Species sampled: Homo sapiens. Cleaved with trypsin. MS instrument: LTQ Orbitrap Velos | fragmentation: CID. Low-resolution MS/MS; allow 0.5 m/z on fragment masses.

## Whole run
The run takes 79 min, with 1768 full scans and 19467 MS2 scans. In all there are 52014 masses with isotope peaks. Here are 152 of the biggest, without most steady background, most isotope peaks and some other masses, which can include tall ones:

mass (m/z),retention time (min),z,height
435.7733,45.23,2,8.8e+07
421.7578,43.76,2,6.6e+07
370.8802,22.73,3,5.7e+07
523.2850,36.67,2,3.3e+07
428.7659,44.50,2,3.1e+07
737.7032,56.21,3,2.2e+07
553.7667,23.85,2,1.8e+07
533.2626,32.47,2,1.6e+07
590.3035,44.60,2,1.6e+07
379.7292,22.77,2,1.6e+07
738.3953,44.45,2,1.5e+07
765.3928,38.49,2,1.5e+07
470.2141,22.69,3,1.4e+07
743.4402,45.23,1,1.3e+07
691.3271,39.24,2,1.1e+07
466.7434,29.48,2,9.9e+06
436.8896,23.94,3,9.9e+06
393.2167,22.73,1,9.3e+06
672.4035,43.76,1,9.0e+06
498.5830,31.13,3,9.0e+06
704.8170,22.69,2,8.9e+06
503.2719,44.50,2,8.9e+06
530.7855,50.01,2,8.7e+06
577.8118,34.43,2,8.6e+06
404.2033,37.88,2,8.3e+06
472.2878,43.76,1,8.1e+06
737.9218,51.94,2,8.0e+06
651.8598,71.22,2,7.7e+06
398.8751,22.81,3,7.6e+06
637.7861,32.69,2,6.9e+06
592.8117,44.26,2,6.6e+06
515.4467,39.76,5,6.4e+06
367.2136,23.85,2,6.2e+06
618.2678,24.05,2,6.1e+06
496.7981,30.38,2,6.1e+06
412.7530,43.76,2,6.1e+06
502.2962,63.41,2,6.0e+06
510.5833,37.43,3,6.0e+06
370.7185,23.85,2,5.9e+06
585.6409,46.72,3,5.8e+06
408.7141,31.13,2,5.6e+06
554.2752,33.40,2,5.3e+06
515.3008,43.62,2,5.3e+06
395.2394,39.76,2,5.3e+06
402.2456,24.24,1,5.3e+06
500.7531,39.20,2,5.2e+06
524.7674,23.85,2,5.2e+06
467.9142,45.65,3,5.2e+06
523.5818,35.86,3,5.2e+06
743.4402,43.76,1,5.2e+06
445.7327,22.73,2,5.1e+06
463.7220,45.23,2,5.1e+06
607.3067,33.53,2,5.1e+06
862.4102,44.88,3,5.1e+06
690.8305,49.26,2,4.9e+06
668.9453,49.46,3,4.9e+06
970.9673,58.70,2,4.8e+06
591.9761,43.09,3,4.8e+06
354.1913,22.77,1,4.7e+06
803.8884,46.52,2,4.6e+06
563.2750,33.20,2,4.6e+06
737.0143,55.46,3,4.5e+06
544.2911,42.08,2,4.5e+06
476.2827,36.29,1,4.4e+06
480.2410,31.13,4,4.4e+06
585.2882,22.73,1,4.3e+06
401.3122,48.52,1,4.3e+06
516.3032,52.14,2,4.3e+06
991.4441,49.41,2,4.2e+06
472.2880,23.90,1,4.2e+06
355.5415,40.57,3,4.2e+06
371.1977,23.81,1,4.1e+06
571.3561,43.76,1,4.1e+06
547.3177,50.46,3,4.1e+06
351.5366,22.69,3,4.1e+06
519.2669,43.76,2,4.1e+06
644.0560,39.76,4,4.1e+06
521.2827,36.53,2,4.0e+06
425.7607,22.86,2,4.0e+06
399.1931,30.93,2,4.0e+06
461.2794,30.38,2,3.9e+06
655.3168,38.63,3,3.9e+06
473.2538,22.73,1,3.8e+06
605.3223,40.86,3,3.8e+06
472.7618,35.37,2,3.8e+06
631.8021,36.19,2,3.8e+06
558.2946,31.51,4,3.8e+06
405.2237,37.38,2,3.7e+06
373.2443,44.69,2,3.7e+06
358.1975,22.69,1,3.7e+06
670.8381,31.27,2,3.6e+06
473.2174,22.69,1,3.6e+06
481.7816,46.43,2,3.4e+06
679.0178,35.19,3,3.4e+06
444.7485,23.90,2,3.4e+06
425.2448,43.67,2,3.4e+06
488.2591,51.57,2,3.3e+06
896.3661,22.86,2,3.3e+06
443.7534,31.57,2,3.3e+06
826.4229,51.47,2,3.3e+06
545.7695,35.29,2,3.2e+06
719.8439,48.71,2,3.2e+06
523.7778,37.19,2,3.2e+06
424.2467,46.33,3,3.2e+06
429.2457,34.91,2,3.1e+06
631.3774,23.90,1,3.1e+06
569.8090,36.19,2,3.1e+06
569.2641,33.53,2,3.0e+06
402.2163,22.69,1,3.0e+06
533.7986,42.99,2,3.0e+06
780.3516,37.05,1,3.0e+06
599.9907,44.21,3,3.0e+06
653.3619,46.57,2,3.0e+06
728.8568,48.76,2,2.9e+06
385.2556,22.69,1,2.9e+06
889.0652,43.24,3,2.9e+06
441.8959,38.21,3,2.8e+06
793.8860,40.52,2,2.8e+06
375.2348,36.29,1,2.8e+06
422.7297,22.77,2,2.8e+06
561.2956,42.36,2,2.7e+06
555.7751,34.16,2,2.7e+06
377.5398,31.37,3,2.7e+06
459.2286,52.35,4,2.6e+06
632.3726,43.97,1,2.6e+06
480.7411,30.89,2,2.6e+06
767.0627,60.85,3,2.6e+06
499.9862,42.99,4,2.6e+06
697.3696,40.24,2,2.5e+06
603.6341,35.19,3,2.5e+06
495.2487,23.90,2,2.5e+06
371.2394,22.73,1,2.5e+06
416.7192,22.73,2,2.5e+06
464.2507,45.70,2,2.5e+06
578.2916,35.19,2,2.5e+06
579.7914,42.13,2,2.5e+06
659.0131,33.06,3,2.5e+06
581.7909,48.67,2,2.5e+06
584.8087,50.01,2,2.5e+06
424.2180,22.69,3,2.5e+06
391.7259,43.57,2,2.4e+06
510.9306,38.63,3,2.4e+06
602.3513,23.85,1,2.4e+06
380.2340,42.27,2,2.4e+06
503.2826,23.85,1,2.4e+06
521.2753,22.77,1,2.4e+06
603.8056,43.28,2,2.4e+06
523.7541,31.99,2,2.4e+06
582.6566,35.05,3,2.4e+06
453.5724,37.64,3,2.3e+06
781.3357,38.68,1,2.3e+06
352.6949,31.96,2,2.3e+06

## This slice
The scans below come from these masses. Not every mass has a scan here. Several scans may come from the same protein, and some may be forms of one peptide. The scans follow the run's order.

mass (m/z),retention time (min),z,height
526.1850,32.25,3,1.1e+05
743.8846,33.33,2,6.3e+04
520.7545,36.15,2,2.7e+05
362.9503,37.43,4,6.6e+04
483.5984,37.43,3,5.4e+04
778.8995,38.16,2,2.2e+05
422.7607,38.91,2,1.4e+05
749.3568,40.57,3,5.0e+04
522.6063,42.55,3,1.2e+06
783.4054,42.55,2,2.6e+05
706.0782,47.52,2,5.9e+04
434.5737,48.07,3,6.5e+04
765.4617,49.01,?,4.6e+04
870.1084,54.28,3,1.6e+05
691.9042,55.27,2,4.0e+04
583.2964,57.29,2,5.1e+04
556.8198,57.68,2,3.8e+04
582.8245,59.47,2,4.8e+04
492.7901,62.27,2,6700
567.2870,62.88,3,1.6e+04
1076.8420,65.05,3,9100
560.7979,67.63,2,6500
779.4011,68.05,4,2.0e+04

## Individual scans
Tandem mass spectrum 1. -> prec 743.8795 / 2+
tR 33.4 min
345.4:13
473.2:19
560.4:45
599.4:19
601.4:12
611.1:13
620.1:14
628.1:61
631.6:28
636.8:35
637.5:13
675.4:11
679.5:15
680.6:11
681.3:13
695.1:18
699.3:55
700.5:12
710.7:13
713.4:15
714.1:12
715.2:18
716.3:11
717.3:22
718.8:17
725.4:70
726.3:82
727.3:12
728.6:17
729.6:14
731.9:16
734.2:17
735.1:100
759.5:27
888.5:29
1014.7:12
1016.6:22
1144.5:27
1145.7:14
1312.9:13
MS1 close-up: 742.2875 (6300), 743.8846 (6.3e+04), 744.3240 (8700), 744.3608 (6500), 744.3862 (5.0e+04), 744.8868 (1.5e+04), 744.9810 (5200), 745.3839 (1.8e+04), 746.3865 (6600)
Assignment: TLQQQEQASQGLR [99%]
Source protein: Nuclear mitotic apparatus protein 1 (NUMA1, Q14980)
Peak annotations:
345.4:13 y3
473.2:19 y4
560.4:45 y5
599.4:19 b5
601.4:12 unassigned
611.1:13 unassigned
620.1:14 unassigned
628.1:61 y11-18^2
631.6:28 y6
636.8:35 y11^2
637.5:13 unassigned
675.4:11 unassigned
679.5:15 unassigned
680.6:11 unassigned
681.3:13 unassigned
695.1:18 unassigned
699.3:55 unassigned
700.5:12 unassigned
710.7:13 unassigned
713.4:15 unassigned
714.1:12 unassigned
715.2:18 unassigned
716.3:11 unassigned
717.3:22 unassigned
718.8:17 unassigned
725.4:70 unassigned
726.3:82 unassigned
727.3:12 unassigned
728.6:17 b6
729.6:14 unassigned
731.9:16 unassigned
734.2:17 unassigned
735.1:100 parent-18^2
759.5:27 y7
888.5:29 y8
1014.7:12 b9
1016.6:22 y9
1144.5:27 y10
1145.7:14 y10 13C
1312.9:13 b12

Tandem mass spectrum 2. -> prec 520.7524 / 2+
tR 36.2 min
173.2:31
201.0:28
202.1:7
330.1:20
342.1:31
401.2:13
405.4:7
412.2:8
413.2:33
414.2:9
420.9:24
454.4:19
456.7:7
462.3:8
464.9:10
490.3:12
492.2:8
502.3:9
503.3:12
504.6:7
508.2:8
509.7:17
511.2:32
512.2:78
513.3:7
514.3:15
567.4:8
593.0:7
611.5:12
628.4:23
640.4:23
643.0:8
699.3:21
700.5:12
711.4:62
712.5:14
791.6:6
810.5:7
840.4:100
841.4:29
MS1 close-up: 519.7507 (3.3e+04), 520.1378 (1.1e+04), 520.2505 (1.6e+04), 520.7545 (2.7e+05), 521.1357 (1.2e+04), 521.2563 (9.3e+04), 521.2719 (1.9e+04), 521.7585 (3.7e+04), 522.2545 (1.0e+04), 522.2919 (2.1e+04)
Assignment: SLEAQVAHAD [99%]
Source protein: Nuclear mitotic apparatus protein 1 (NUMA1, Q14980)
Peak annotations:
173.2:31 a2
201.0:28 b2
202.1:7 unassigned
330.1:20 b3
342.1:31 y3
401.2:13 b4
405.4:7 unassigned
412.2:8 unassigned
413.2:33 y4
414.2:9 y4 13C
420.9:24 y8^2
454.4:19 b9^2
456.7:7 unassigned
462.3:8 unassigned
464.9:10 unassigned
490.3:12 unassigned
492.2:8 unassigned
502.3:9 unassigned
503.3:12 unassigned
504.6:7 unassigned
508.2:8 unassigned
509.7:17 unassigned
511.2:32 unassigned
512.2:78 unassigned
513.3:7 unassigned
514.3:15 unassigned
567.4:8 unassigned
593.0:7 unassigned
611.5:12 unassigned
628.4:23 b6
640.4:23 y6
643.0:8 unassigned
699.3:21 b7
700.5:12 b7 13C
711.4:62 y7
712.5:14 y7 13C
791.6:6 unassigned
810.5:7 unassigned
840.4:100 y8
841.4:29 y8 13C

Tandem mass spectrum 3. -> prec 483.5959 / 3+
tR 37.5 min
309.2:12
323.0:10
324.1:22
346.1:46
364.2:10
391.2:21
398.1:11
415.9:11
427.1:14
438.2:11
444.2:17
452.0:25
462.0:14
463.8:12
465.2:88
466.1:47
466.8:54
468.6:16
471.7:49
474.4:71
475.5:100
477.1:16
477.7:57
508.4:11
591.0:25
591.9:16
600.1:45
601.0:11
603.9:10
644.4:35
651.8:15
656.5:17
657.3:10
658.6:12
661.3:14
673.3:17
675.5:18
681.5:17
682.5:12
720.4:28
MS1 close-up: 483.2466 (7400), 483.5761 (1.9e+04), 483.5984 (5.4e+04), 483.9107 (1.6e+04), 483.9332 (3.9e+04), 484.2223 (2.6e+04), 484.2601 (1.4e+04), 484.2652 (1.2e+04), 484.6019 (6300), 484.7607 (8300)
Assignment: HIWAHEGVKPFK [95%]
Source protein: Zinc finger protein ZFAT (ZFAT, Q9P243)
Peak annotations:
309.2:12 unassigned
323.0:10 unassigned
324.1:22 unassigned
346.1:46 unassigned
364.2:10 unassigned
391.2:21 y3
398.1:11 unassigned
415.9:11 unassigned
427.1:14 unassigned
438.2:11 unassigned
444.2:17 unassigned
452.0:25 unassigned
462.0:14 unassigned
463.8:12 unassigned
465.2:88 unassigned
466.1:47 unassigned
466.8:54 unassigned
468.6:16 unassigned
471.7:49 y8^2
474.4:71 unassigned
475.5:100 unassigned
477.1:16 unassigned
477.7:57 parent-18^3
508.4:11 b4
591.0:25 unassigned
591.9:16 unassigned
600.1:45 y10^2
601.0:11 unassigned
603.9:10 unassigned
644.4:35 unassigned
651.8:15 b11^2
656.5:17 y11^2
657.3:10 unassigned
658.6:12 unassigned
661.3:14 unassigned
673.3:17 unassigned
675.5:18 y6
681.5:17 unassigned
682.5:12 unassigned
720.4:28 unassigned

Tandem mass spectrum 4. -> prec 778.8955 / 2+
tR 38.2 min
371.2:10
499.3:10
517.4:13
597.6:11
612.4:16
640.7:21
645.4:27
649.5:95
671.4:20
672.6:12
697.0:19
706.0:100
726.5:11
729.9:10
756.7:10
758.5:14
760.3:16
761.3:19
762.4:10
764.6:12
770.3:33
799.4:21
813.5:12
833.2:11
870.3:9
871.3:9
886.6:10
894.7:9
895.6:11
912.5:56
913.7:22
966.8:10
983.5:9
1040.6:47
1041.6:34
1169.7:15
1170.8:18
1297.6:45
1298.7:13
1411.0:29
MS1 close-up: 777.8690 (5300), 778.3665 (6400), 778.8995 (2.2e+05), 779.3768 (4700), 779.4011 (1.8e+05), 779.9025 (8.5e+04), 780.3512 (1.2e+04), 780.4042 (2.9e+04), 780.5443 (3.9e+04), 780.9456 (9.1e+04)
Assignment: VAQEKDQLQEQLQ [99%]
Source protein: Nuclear mitotic apparatus protein 1 (NUMA1, Q14980)
Peak annotations:
371.2:10 y3-17
499.3:10 y4-18
517.4:13 y4
597.6:11 unassigned
612.4:16 unassigned
640.7:21 unassigned
645.4:27 y5
649.5:95 b11^2
671.4:20 b6
672.6:12 b6 13C
697.0:19 unassigned
706.0:100 b12^2
726.5:11 unassigned
729.9:10 unassigned
756.7:10 unassigned
758.5:14 y6
760.3:16 unassigned
761.3:19 unassigned
762.4:10 unassigned
764.6:12 unassigned
770.3:33 parent-18^2
799.4:21 b7
813.5:12 unassigned
833.2:11 unassigned
870.3:9 unassigned
871.3:9 unassigned
886.6:10 y7
894.7:9 unassigned
895.6:11 b8-17
912.5:56 b8
913.7:22 b8 13C
966.8:10 unassigned
983.5:9 y8-18
1040.6:47 b9
1041.6:34 b9 13C
1169.7:15 b10
1170.8:18 unassigned
1297.6:45 b11
1298.7:13 b11 13C
1411.0:29 unassigned

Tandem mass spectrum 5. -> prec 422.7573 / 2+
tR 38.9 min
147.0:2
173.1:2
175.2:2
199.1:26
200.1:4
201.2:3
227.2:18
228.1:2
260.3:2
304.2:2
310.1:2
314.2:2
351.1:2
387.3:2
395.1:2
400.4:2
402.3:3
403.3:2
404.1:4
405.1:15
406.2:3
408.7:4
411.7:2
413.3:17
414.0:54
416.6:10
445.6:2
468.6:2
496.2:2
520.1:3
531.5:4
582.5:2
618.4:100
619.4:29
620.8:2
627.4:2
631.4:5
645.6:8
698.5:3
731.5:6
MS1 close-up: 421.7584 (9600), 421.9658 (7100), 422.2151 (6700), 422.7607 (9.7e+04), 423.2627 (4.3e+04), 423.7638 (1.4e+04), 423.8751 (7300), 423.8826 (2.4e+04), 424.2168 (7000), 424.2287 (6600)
Assignment: IISEAIAK [99%]
Source protein: Chromodomain-helicase-DNA-binding protein 9 (CHD9, Q3L8U1)
Peak annotations:
147.0:2 unassigned
173.1:2 unassigned
175.2:2 unassigned
199.1:26 a2
200.1:4 unassigned
201.2:3 unassigned
227.2:18 b2
228.1:2 unassigned
260.3:2 unassigned
304.2:2 unassigned
310.1:2 unassigned
314.2:2 unassigned
351.1:2 unassigned
387.3:2 unassigned
395.1:2 unassigned
400.4:2 unassigned
402.3:3 y4
403.3:2 unassigned
404.1:4 unassigned
405.1:15 unassigned
406.2:3 unassigned
408.7:4 unassigned
411.7:2 unassigned
413.3:17 unassigned
414.0:54 parent-18^2
416.6:10 unassigned
445.6:2 unassigned
468.6:2 unassigned
496.2:2 unassigned
520.1:3 unassigned
531.5:4 unassigned
582.5:2 unassigned
618.4:100 y6
619.4:29 y6 13C
620.8:2 unassigned
627.4:2 unassigned
631.4:5 unassigned
645.6:8 unassigned
698.5:3 b7
731.5:6 y7

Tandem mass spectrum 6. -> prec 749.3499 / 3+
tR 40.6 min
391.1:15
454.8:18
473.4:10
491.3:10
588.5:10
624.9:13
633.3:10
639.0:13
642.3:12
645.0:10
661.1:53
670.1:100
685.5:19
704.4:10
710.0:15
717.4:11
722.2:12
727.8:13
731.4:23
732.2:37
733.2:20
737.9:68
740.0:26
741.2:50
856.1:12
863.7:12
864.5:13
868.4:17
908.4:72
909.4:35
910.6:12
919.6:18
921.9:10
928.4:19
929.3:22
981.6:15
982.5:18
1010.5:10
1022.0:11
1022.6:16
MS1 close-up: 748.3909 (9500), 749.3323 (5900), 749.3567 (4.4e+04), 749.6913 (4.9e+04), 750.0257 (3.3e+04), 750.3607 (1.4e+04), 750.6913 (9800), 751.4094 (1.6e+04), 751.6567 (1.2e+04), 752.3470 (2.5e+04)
Assignment: RGYQEYAIQQTPYEQPM[Oxidation]K [90%]
Source protein: Zinc finger protein ZFAT (ZFAT, Q9P243)
Peak annotations:
391.1:15 y3
454.8:18 y7^2
473.4:10 unassigned
491.3:10 b8^2
588.5:10 unassigned
624.9:13 unassigned
633.3:10 y10^2
639.0:13 unassigned
642.3:12 unassigned
645.0:10 unassigned
661.1:53 b11-18^2
670.1:100 b11^2
685.5:19 unassigned
704.4:10 unassigned
710.0:15 unassigned
717.4:11 unassigned
722.2:12 unassigned
727.8:13 unassigned
731.4:23 unassigned
732.2:37 unassigned
733.2:20 unassigned
737.9:68 unassigned
740.0:26 unassigned
741.2:50 unassigned
856.1:12 unassigned
863.7:12 unassigned
864.5:13 b14^2
868.4:17 b7
908.4:72 y7
909.4:35 y7 13C
910.6:12 unassigned
919.6:18 b15-18^2
921.9:10 unassigned
928.4:19 b15^2
929.3:22 unassigned
981.6:15 b8
982.5:18 unassigned
1010.5:10 unassigned
1022.0:11 unassigned
1022.6:16 unassigned

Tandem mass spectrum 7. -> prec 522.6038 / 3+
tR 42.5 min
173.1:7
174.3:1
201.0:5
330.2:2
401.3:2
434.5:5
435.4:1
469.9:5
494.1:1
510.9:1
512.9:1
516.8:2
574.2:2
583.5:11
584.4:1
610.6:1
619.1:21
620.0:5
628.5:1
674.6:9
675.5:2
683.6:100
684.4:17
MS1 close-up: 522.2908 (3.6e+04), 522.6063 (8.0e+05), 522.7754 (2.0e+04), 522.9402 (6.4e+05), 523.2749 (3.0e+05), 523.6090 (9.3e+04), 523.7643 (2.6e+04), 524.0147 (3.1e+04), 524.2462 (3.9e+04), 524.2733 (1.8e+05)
Compared with scan 2, the neutral mass is about 525.30 Da heavier. Recurring here: scan 2's b2 and b3. Moved by the same mass, divided by the ion's charge: that scan's y8^2 to 683.6 (y12^2 here).
Assignment: SLEAQVAHADQQLR [90%]
Source protein: Nuclear mitotic apparatus protein 1 (NUMA1, Q14980)
Peak annotations:
173.1:7 a2
174.3:1 unassigned
201.0:5 b2
330.2:2 b3
401.3:2 unassigned
434.5:5 y7^2
435.4:1 unassigned
469.9:5 y8^2
494.1:1 unassigned
510.9:1 unassigned
512.9:1 unassigned
516.8:2 unassigned
574.2:2 y10-18^2
583.5:11 y10^2
584.4:1 unassigned
610.6:1 unassigned
619.1:21 y11^2
620.0:5 unassigned
628.5:1 unassigned
674.6:9 y12-18^2
675.5:2 unassigned
683.6:100 y12^2
684.4:17 unassigned

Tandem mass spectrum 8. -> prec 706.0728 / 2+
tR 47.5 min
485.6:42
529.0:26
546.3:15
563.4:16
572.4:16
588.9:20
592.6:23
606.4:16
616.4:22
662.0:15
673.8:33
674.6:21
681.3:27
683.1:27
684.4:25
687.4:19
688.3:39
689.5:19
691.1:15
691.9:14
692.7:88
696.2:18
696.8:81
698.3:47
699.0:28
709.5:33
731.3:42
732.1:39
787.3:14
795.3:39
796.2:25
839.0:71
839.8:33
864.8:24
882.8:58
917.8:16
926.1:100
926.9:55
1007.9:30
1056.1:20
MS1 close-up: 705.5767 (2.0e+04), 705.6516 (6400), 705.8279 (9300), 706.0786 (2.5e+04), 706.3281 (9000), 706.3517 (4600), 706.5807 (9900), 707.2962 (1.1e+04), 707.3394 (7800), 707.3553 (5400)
Assignment: none found

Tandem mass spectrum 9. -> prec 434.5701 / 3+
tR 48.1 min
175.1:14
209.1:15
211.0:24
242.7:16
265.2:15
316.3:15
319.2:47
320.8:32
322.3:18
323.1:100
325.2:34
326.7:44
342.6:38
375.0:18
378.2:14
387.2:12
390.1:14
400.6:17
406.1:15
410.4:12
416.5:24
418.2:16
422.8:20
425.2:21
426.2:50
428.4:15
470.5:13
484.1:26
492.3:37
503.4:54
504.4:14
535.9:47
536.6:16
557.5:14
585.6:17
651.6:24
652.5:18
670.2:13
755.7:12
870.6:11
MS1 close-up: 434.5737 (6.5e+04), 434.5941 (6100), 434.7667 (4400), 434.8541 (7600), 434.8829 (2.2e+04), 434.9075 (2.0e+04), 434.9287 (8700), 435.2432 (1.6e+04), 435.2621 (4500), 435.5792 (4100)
Assignment: KAEIDIEAISGR [98%]
Source protein: Chromodomain-helicase-DNA-binding protein 9 (CHD9, Q3L8U1)
Peak annotations:
175.1:14 y1
209.1:15 unassigned
211.0:24 unassigned
242.7:16 unassigned
265.2:15 unassigned
316.3:15 unassigned
319.2:47 y3
320.8:32 unassigned
322.3:18 unassigned
323.1:100 unassigned
325.2:34 unassigned
326.7:44 b6-18^2
342.6:38 unassigned
375.0:18 unassigned
378.2:14 unassigned
387.2:12 unassigned
390.1:14 unassigned
400.6:17 b7^2
406.1:15 unassigned
410.4:12 unassigned
416.5:24 unassigned
418.2:16 unassigned
422.8:20 unassigned
425.2:21 b4-17
426.2:50 unassigned
428.4:15 unassigned
470.5:13 unassigned
484.1:26 unassigned
492.3:37 b9^2
503.4:54 y5
504.4:14 y5 13C
535.9:47 b10^2
536.6:16 unassigned
557.5:14 unassigned
585.6:17 unassigned
651.6:24 unassigned
652.5:18 unassigned
670.2:13 unassigned
755.7:12 unassigned
870.6:11 b8

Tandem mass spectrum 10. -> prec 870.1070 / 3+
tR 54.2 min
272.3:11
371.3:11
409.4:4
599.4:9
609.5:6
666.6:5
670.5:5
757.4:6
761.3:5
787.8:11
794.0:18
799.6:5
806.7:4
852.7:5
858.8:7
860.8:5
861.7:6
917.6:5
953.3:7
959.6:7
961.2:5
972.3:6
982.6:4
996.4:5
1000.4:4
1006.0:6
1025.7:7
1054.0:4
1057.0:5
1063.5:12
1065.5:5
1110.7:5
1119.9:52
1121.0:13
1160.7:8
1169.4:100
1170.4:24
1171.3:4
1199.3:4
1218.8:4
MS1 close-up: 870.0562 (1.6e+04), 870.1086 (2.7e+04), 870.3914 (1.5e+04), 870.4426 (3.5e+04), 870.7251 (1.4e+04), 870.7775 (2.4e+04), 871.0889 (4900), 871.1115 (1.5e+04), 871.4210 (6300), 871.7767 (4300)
Assignment: IVPVEAGPPETGATNSETTSADLVPR [90%]
Source protein: Zinc finger protein ZFAT (ZFAT, Q9P243)
Peak annotations:
272.3:11 y2
371.3:11 y3
409.4:4 b4
599.4:9 y5
609.5:6 b6
666.6:5 b7
670.5:5 y6
757.4:6 y7
761.3:5 unassigned
787.8:11 unassigned
794.0:18 unassigned
799.6:5 unassigned
806.7:4 unassigned
852.7:5 unassigned
858.8:7 unassigned
860.8:5 b9
861.7:6 unassigned
917.6:5 b19-18^2
953.3:7 unassigned
959.6:7 y9
961.2:5 b20-18^2
972.3:6 y19^2
982.6:4 unassigned
996.4:5 unassigned
1000.4:4 unassigned
1006.0:6 unassigned
1025.7:7 unassigned
1054.0:4 unassigned
1057.0:5 unassigned
1063.5:12 b22^2
1065.5:5 unassigned
1110.7:5 b23-18^2
1119.9:52 b23^2
1121.0:13 unassigned
1160.7:8 unassigned
1169.4:100 b24^2
1170.4:24 unassigned
1171.3:4 unassigned
1199.3:4 unassigned
1218.8:4 b13

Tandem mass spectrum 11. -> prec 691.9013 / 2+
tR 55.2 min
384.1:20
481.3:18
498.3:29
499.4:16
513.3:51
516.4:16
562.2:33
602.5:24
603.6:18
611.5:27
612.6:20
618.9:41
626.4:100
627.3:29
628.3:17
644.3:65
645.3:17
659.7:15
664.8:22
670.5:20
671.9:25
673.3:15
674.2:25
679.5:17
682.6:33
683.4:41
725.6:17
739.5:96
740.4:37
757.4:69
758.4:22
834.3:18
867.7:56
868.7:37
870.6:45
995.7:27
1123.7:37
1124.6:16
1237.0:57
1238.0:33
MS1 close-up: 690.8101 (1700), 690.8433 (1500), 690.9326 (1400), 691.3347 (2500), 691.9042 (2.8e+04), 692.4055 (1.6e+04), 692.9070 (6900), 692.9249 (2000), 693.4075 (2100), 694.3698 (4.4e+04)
Assignment: AAKLEILQQQLQ [99%]
Source protein: Nuclear mitotic apparatus protein 1 (NUMA1, Q14980)
Peak annotations:
384.1:20 unassigned
481.3:18 unassigned
498.3:29 y4-18
499.4:16 unassigned
513.3:51 b5
516.4:16 y4
562.2:33 unassigned
602.5:24 unassigned
603.6:18 unassigned
611.5:27 unassigned
612.6:20 unassigned
618.9:41 b11^2
626.4:100 b6
627.3:29 b6 13C
628.3:17 unassigned
644.3:65 y5
645.3:17 y5 13C
659.7:15 unassigned
664.8:22 unassigned
670.5:20 unassigned
671.9:25 unassigned
673.3:15 unassigned
674.2:25 unassigned
679.5:17 unassigned
682.6:33 unassigned
683.4:41 unassigned
725.6:17 unassigned
739.5:96 b7
740.4:37 b7 13C
757.4:69 y6
758.4:22 y6 13C
834.3:18 unassigned
867.7:56 b8
868.7:37 b8 13C
870.6:45 y7
995.7:27 b9
1123.7:37 b10
1124.6:16 b10 13C
1237.0:57 unassigned
1238.0:33 unassigned

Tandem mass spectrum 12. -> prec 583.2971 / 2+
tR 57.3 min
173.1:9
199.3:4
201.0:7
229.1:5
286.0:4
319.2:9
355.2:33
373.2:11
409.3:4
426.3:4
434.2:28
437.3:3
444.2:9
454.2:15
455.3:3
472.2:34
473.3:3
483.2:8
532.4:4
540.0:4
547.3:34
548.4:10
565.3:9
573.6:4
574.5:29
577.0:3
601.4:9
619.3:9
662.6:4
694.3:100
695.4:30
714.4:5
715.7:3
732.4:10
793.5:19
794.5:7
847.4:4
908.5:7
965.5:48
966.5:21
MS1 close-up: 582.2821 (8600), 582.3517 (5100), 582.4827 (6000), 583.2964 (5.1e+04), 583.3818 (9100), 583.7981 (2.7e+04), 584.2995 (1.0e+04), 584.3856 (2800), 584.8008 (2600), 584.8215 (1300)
Assignment: SLGDVFLDSGR [99%]
Source protein: Nuclear mitotic apparatus protein 1 (NUMA1, Q14980)
Peak annotations:
173.1:9 a2
199.3:4 unassigned
201.0:7 unassigned
229.1:5 unassigned
286.0:4 unassigned
319.2:9 y3
355.2:33 b4-18
373.2:11 b4
409.3:4 unassigned
426.3:4 unassigned
434.2:28 y4
437.3:3 unassigned
444.2:9 a5
454.2:15 b5-18
455.3:3 b5-18 13C
472.2:34 b5
473.3:3 b5 13C
483.2:8 y9^2
532.4:4 unassigned
540.0:4 y10^2
547.3:34 y5
548.4:10 y5 13C
565.3:9 unassigned
573.6:4 unassigned
574.5:29 parent-18^2
577.0:3 unassigned
601.4:9 b6-18
619.3:9 b6
662.6:4 unassigned
694.3:100 y6
695.4:30 y6 13C
714.4:5 b7-18
715.7:3 unassigned
732.4:10 b7
793.5:19 y7
794.5:7 y7 13C
847.4:4 b8
908.5:7 y8
965.5:48 y9
966.5:21 y9 13C

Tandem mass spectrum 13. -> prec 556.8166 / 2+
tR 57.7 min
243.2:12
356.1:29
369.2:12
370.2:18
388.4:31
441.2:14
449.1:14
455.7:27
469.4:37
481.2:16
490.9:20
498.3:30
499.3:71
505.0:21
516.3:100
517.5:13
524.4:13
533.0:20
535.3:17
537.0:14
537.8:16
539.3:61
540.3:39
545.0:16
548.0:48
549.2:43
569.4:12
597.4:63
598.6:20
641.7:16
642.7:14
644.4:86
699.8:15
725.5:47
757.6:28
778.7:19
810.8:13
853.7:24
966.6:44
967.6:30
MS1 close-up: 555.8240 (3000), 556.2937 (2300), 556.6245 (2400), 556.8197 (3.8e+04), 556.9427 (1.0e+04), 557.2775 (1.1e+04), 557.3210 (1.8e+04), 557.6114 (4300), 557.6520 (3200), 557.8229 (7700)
Compared with scan 11, this peptide measures about 270.17 Da lighter. Recurring here: that scan's y4 and y5. Moved by the same mass: scan 11's b5 to 243.2 (b2 here), b7 to 469.4 (b4 here), b8 to 597.4 (b5 here), b9 to 725.5 (b6 here).
Assignment: LEILQQQLQ [99%]
Source protein: Nuclear mitotic apparatus protein 1 (NUMA1, Q14980)
Peak annotations:
243.2:12 b2
356.1:29 unassigned
369.2:12 unassigned
370.2:18 y3-18
388.4:31 y3
441.2:14 unassigned
449.1:14 unassigned
455.7:27 unassigned
469.4:37 b4
481.2:16 unassigned
490.9:20 unassigned
498.3:30 y4-18
499.3:71 y4-17
505.0:21 unassigned
516.3:100 y4
517.5:13 unassigned
524.4:13 unassigned
533.0:20 unassigned
535.3:17 unassigned
537.0:14 unassigned
537.8:16 unassigned
539.3:61 unassigned
540.3:39 unassigned
545.0:16 unassigned
548.0:48 parent-18^2
549.2:43 unassigned
569.4:12 a5
597.4:63 b5
598.6:20 b5 13C
641.7:16 unassigned
642.7:14 unassigned
644.4:86 y5
699.8:15 unassigned
725.5:47 b6
757.6:28 unassigned
778.7:19 unassigned
810.8:13 unassigned
853.7:24 unassigned
966.6:44 b8
967.6:30 b8 13C

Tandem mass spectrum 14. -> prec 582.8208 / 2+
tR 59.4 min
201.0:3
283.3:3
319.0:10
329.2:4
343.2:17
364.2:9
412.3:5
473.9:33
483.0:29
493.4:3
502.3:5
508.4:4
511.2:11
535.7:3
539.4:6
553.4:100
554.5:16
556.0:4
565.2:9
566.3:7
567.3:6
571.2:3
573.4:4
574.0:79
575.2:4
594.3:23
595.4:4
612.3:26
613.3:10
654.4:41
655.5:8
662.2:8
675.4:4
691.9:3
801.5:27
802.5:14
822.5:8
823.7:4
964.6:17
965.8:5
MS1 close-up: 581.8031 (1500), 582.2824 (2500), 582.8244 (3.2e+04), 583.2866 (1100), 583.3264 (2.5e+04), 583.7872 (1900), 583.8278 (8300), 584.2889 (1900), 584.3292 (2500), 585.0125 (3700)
Assignment: SLYFTPIPAR [99%]
Source protein: Nuclear mitotic apparatus protein 1 (NUMA1, Q14980)
Peak annotations:
201.0:3 unassigned
283.3:3 unassigned
319.0:10 unassigned
329.2:4 unassigned
343.2:17 y3
364.2:9 b3
412.3:5 unassigned
473.9:33 y8-18^2
483.0:29 y8^2
493.4:3 unassigned
502.3:5 unassigned
508.4:4 unassigned
511.2:11 b4
535.7:3 unassigned
539.4:6 y9^2
553.4:100 y5
554.5:16 y5 13C
556.0:4 unassigned
565.2:9 unassigned
566.3:7 unassigned
567.3:6 unassigned
571.2:3 unassigned
573.4:4 unassigned
574.0:79 parent-18^2
575.2:4 unassigned
594.3:23 b5-18
595.4:4 b5-18 13C
612.3:26 b5
613.3:10 b5 13C
654.4:41 y6
655.5:8 y6 13C
662.2:8 unassigned
675.4:4 unassigned
691.9:3 unassigned
801.5:27 y7
802.5:14 y7 13C
822.5:8 b7
823.7:4 b7 13C
964.6:17 y8
965.8:5 y8 13C

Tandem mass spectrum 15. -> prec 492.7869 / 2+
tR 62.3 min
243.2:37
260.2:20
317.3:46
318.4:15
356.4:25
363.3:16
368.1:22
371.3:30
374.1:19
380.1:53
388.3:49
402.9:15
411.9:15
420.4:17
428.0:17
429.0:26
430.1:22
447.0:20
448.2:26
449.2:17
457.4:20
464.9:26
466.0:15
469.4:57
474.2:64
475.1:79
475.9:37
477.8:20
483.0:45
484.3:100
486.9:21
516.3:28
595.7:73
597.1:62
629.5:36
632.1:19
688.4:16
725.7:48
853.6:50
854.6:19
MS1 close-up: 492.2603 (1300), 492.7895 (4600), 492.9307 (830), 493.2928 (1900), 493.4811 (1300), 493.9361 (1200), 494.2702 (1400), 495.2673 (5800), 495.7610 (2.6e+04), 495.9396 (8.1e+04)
Relative to scan 13, the neutral mass is about 128.06 Da lighter. Shared peaks include that scan's b2, b4 and b6. Shifted by that mass: scan 13's y3 to 260.2 (y2 here), y4 to 388.3 (y3 here), y5 to 516.3 (y4 here).
Assignment: LEILQQQL [99%]
Source protein: Nuclear mitotic apparatus protein 1 (NUMA1, Q14980) (or a close relative)
Peak annotations:
243.2:37 b2
260.2:20 y2
317.3:46 unassigned
318.4:15 unassigned
356.4:25 b3
363.3:16 unassigned
368.1:22 unassigned
371.3:30 unassigned
374.1:19 unassigned
380.1:53 unassigned
388.3:49 y3
402.9:15 unassigned
411.9:15 unassigned
420.4:17 unassigned
428.0:17 unassigned
429.0:26 unassigned
430.1:22 unassigned
447.0:20 unassigned
448.2:26 unassigned
449.2:17 unassigned
457.4:20 unassigned
464.9:26 unassigned
466.0:15 unassigned
469.4:57 b4
474.2:64 unassigned
475.1:79 unassigned
475.9:37 unassigned
477.8:20 unassigned
483.0:45 unassigned
484.3:100 unassigned
486.9:21 unassigned
516.3:28 y4
595.7:73 unassigned
597.1:62 unassigned
629.5:36 y5
632.1:19 unassigned
688.4:16 unassigned
725.7:48 b6
853.6:50 b7
854.6:19 b7 13C

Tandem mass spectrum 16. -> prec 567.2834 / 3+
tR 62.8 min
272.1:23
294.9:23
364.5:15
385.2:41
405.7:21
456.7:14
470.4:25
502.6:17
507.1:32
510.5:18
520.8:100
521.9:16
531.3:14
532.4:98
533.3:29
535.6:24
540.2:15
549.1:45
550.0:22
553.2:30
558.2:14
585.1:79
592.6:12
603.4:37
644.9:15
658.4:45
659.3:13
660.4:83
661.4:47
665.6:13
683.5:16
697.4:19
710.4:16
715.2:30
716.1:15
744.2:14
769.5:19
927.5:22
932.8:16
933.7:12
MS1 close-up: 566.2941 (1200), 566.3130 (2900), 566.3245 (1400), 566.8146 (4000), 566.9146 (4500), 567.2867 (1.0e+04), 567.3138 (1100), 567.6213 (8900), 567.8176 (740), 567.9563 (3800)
Assignment: EHPGYVEDLGAFIPR [99%]
Source protein: Chromodomain-helicase-DNA-binding protein 9 (CHD9, Q3L8U1)
Peak annotations:
272.1:23 y2
294.9:23 unassigned
364.5:15 unassigned
385.2:41 y3
405.7:21 unassigned
456.7:14 unassigned
470.4:25 unassigned
502.6:17 unassigned
507.1:32 unassigned
510.5:18 unassigned
520.8:100 b9^2
521.9:16 unassigned
531.3:14 unassigned
532.4:98 y4
533.3:29 y4 13C
535.6:24 unassigned
540.2:15 unassigned
549.1:45 b10^2
550.0:22 unassigned
553.2:30 unassigned
558.2:14 unassigned
585.1:79 b11^2
592.6:12 unassigned
603.4:37 y5
644.9:15 unassigned
658.4:45 b12^2
659.3:13 unassigned
660.4:83 y6
661.4:47 y6 13C
665.6:13 unassigned
683.5:16 unassigned
697.4:19 unassigned
710.4:16 unassigned
715.2:30 b13^2
716.1:15 unassigned
744.2:14 unassigned
769.5:19 unassigned
927.5:22 b8
932.8:16 unassigned
933.7:12 unassigned

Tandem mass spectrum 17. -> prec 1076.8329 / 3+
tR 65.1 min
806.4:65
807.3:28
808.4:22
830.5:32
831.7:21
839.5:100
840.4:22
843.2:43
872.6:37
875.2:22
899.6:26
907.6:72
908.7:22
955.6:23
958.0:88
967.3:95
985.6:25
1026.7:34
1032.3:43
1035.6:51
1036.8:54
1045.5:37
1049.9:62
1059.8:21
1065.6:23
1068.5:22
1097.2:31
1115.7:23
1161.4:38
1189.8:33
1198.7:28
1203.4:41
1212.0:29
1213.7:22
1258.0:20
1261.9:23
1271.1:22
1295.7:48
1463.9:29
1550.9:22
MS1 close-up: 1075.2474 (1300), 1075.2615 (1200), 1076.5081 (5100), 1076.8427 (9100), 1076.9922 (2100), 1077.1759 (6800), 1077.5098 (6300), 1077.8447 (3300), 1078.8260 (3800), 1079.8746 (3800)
Assignment: VASSSSGNN[Deamidated]FLSGSPASPM[Oxidation]GDILQTPQFQMR [20%]; VASSSSGN[Deamidated]NFLSGSPASPM[Oxidation]GDILQTPQFQMR [20%]; VASSSSGNNFLSGSPASPM[Oxidation]GDILQTPQFQMR picked at isotope +1 [5%]
Source protein: Nuclear mitotic apparatus protein 1 (NUMA1, Q14980), if the peptide is right
Peak annotations (top candidate):
806.4:65 y6
807.3:28 y6 13C
808.4:22 unassigned
830.5:32 unassigned
831.7:21 unassigned
839.5:100 y14^2
840.4:22 unassigned
843.2:43 unassigned
872.6:37 unassigned
875.2:22 unassigned
899.6:26 unassigned
907.6:72 y7
908.7:22 y7 13C
955.6:23 unassigned
958.0:88 unassigned
967.3:95 y17^2
985.6:25 unassigned
1026.7:34 unassigned
1032.3:43 b22-18^2
1035.6:51 y8
1036.8:54 unassigned
1045.5:37 unassigned
1049.9:62 unassigned
1059.8:21 unassigned
1065.6:23 b11
1068.5:22 unassigned
1097.2:31 unassigned
1115.7:23 unassigned
1161.4:38 b24^2
1189.8:33 unassigned
1198.7:28 unassigned
1203.4:41 b25-18^2
1212.0:29 b25^2
1213.7:22 unassigned
1258.0:20 unassigned
1261.9:23 y10 or y23-17^2
1271.1:22 unassigned
1295.7:48 unassigned
1463.9:29 unassigned
1550.9:22 unassigned

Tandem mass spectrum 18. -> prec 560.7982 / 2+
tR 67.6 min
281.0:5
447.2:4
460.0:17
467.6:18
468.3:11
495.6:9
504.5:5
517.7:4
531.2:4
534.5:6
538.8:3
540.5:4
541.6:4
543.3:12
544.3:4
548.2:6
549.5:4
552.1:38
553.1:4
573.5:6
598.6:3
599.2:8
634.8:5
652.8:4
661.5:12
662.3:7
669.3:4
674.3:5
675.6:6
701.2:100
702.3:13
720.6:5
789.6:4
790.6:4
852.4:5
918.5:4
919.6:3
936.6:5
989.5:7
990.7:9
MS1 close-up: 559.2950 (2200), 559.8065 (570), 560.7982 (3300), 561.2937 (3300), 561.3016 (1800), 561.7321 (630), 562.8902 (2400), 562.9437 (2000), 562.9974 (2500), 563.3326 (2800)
Assignment: VEFATLQEAL [99%]
Source protein: Nuclear mitotic apparatus protein 1 (NUMA1, Q14980)
Peak annotations:
281.0:5 unassigned
447.2:4 b4
460.0:17 y4
467.6:18 unassigned
468.3:11 unassigned
495.6:9 unassigned
504.5:5 unassigned
517.7:4 unassigned
531.2:4 unassigned
534.5:6 unassigned
538.8:3 unassigned
540.5:4 unassigned
541.6:4 unassigned
543.3:12 unassigned
544.3:4 unassigned
548.2:6 b5
549.5:4 unassigned
552.1:38 parent-18^2
553.1:4 unassigned
573.5:6 unassigned
598.6:3 unassigned
599.2:8 unassigned
634.8:5 unassigned
652.8:4 unassigned
661.5:12 b6
662.3:7 b6 13C
669.3:4 unassigned
674.3:5 y6
675.6:6 unassigned
701.2:100 unassigned
702.3:13 unassigned
720.6:5 unassigned
789.6:4 b7
790.6:4 unassigned
852.4:5 unassigned
918.5:4 b8
919.6:3 unassigned
936.6:5 unassigned
989.5:7 b9
990.7:9 unassigned

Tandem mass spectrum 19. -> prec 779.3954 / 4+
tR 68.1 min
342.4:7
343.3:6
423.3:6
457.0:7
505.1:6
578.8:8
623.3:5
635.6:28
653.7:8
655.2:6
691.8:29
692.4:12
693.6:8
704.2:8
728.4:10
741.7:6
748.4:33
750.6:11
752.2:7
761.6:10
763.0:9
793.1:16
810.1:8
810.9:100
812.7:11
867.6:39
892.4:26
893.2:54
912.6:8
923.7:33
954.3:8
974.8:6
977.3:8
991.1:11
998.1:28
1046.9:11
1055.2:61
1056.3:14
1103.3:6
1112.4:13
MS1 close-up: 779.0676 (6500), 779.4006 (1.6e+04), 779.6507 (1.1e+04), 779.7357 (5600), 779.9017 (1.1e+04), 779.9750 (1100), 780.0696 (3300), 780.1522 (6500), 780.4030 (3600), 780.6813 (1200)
Assignment: HM[Oxidation]EEGVNVDEIIIPLRPLSTPEPPNSSK [90%]
Source protein: Zinc finger protein ZFAT (ZFAT, Q9P243)
Peak annotations:
342.4:7 unassigned
343.3:6 unassigned
423.3:6 unassigned
457.0:7 b8^2
505.1:6 unassigned
578.8:8 unassigned
623.3:5 unassigned
635.6:28 b11^2
653.7:8 unassigned
655.2:6 unassigned
691.8:29 b12^2
692.4:12 unassigned
693.6:8 unassigned
704.2:8 unassigned
728.4:10 unassigned
741.7:6 unassigned
748.4:33 b13^2
750.6:11 unassigned
752.2:7 unassigned
761.6:10 unassigned
763.0:9 unassigned
793.1:16 unassigned
810.1:8 unassigned
810.9:100 y15^2
812.7:11 unassigned
867.6:39 unassigned
892.4:26 unassigned
893.2:54 unassigned
912.6:8 b8
923.7:33 y17^2
954.3:8 unassigned
974.8:6 unassigned
977.3:8 unassigned
991.1:11 unassigned
998.1:28 unassigned
1046.9:11 unassigned
1055.2:61 unassigned
1056.3:14 unassigned
1103.3:6 unassigned
1112.4:13 unassigned

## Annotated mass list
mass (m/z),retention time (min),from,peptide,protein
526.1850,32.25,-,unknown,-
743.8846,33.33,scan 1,TLQQQEQASQGLR,NUMA1
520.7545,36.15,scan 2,SLEAQVAHAD,NUMA1
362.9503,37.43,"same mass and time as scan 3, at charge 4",HIWAHEGVKPFK,ZFAT
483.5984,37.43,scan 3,HIWAHEGVKPFK,ZFAT
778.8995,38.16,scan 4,VAQEKDQLQEQLQ,NUMA1
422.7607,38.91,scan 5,IISEAIAK,CHD9
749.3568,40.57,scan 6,RGYQEYAIQQTPYEQPM[Oxidation]K,ZFAT
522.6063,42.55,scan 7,SLEAQVAHADQQLR,NUMA1
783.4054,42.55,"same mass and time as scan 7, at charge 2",SLEAQVAHADQQLR,NUMA1
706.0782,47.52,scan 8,unknown,-
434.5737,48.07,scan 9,KAEIDIEAISGR,CHD9
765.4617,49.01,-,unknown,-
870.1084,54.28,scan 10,IVPVEAGPPETGATNSETTSADLVPR,ZFAT
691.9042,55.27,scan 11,AAKLEILQQQLQ,NUMA1
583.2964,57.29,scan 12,SLGDVFLDSGR,NUMA1
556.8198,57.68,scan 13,LEILQQQLQ,NUMA1
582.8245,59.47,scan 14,SLYFTPIPAR,NUMA1
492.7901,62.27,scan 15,LEILQQQL,NUMA1 (or a close relative)
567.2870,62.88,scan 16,EHPGYVEDLGAFIPR,CHD9
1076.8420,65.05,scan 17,VASSSSGNN[Deamidated]FLSGSPASPM[Oxidation]GDILQTPQFQMR (only a guess),"NUMA1, if the peptide is right"
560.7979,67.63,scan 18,VEFATLQEAL,NUMA1
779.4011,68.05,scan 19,HM[Oxidation]EEGVNVDEIIIPLRPLSTPEPPNSSK,ZFAT

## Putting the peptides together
- Scans 1, 2, 4, 7, 11, 12, 13, 14, 15 and 18: 10 peptides of Nuclear mitotic apparatus protein 1 (NUMA1, Q14980). These scans cover residues 538-550, 614-625, 693-705, 1043-1052, 1682-1695, 1772-1781 and 1792-1802 of its 2115 residues. 1 of the peptides could also come from a close relative. Scan 17 may belong here too.
- Scans 3, 6, 10 and 19: 4 peptides of Zinc finger protein ZFAT (ZFAT, Q9P243). These scans cover residues 35-62, 216-259 and 899-910 of its 1243 residues.
- Scans 5, 9 and 16: 3 peptides of Chromodomain-helicase-DNA-binding protein 9 (CHD9, Q3L8U1). These scans cover residues 529-536, 1429-1440 and 2515-2529 of its 2897 residues.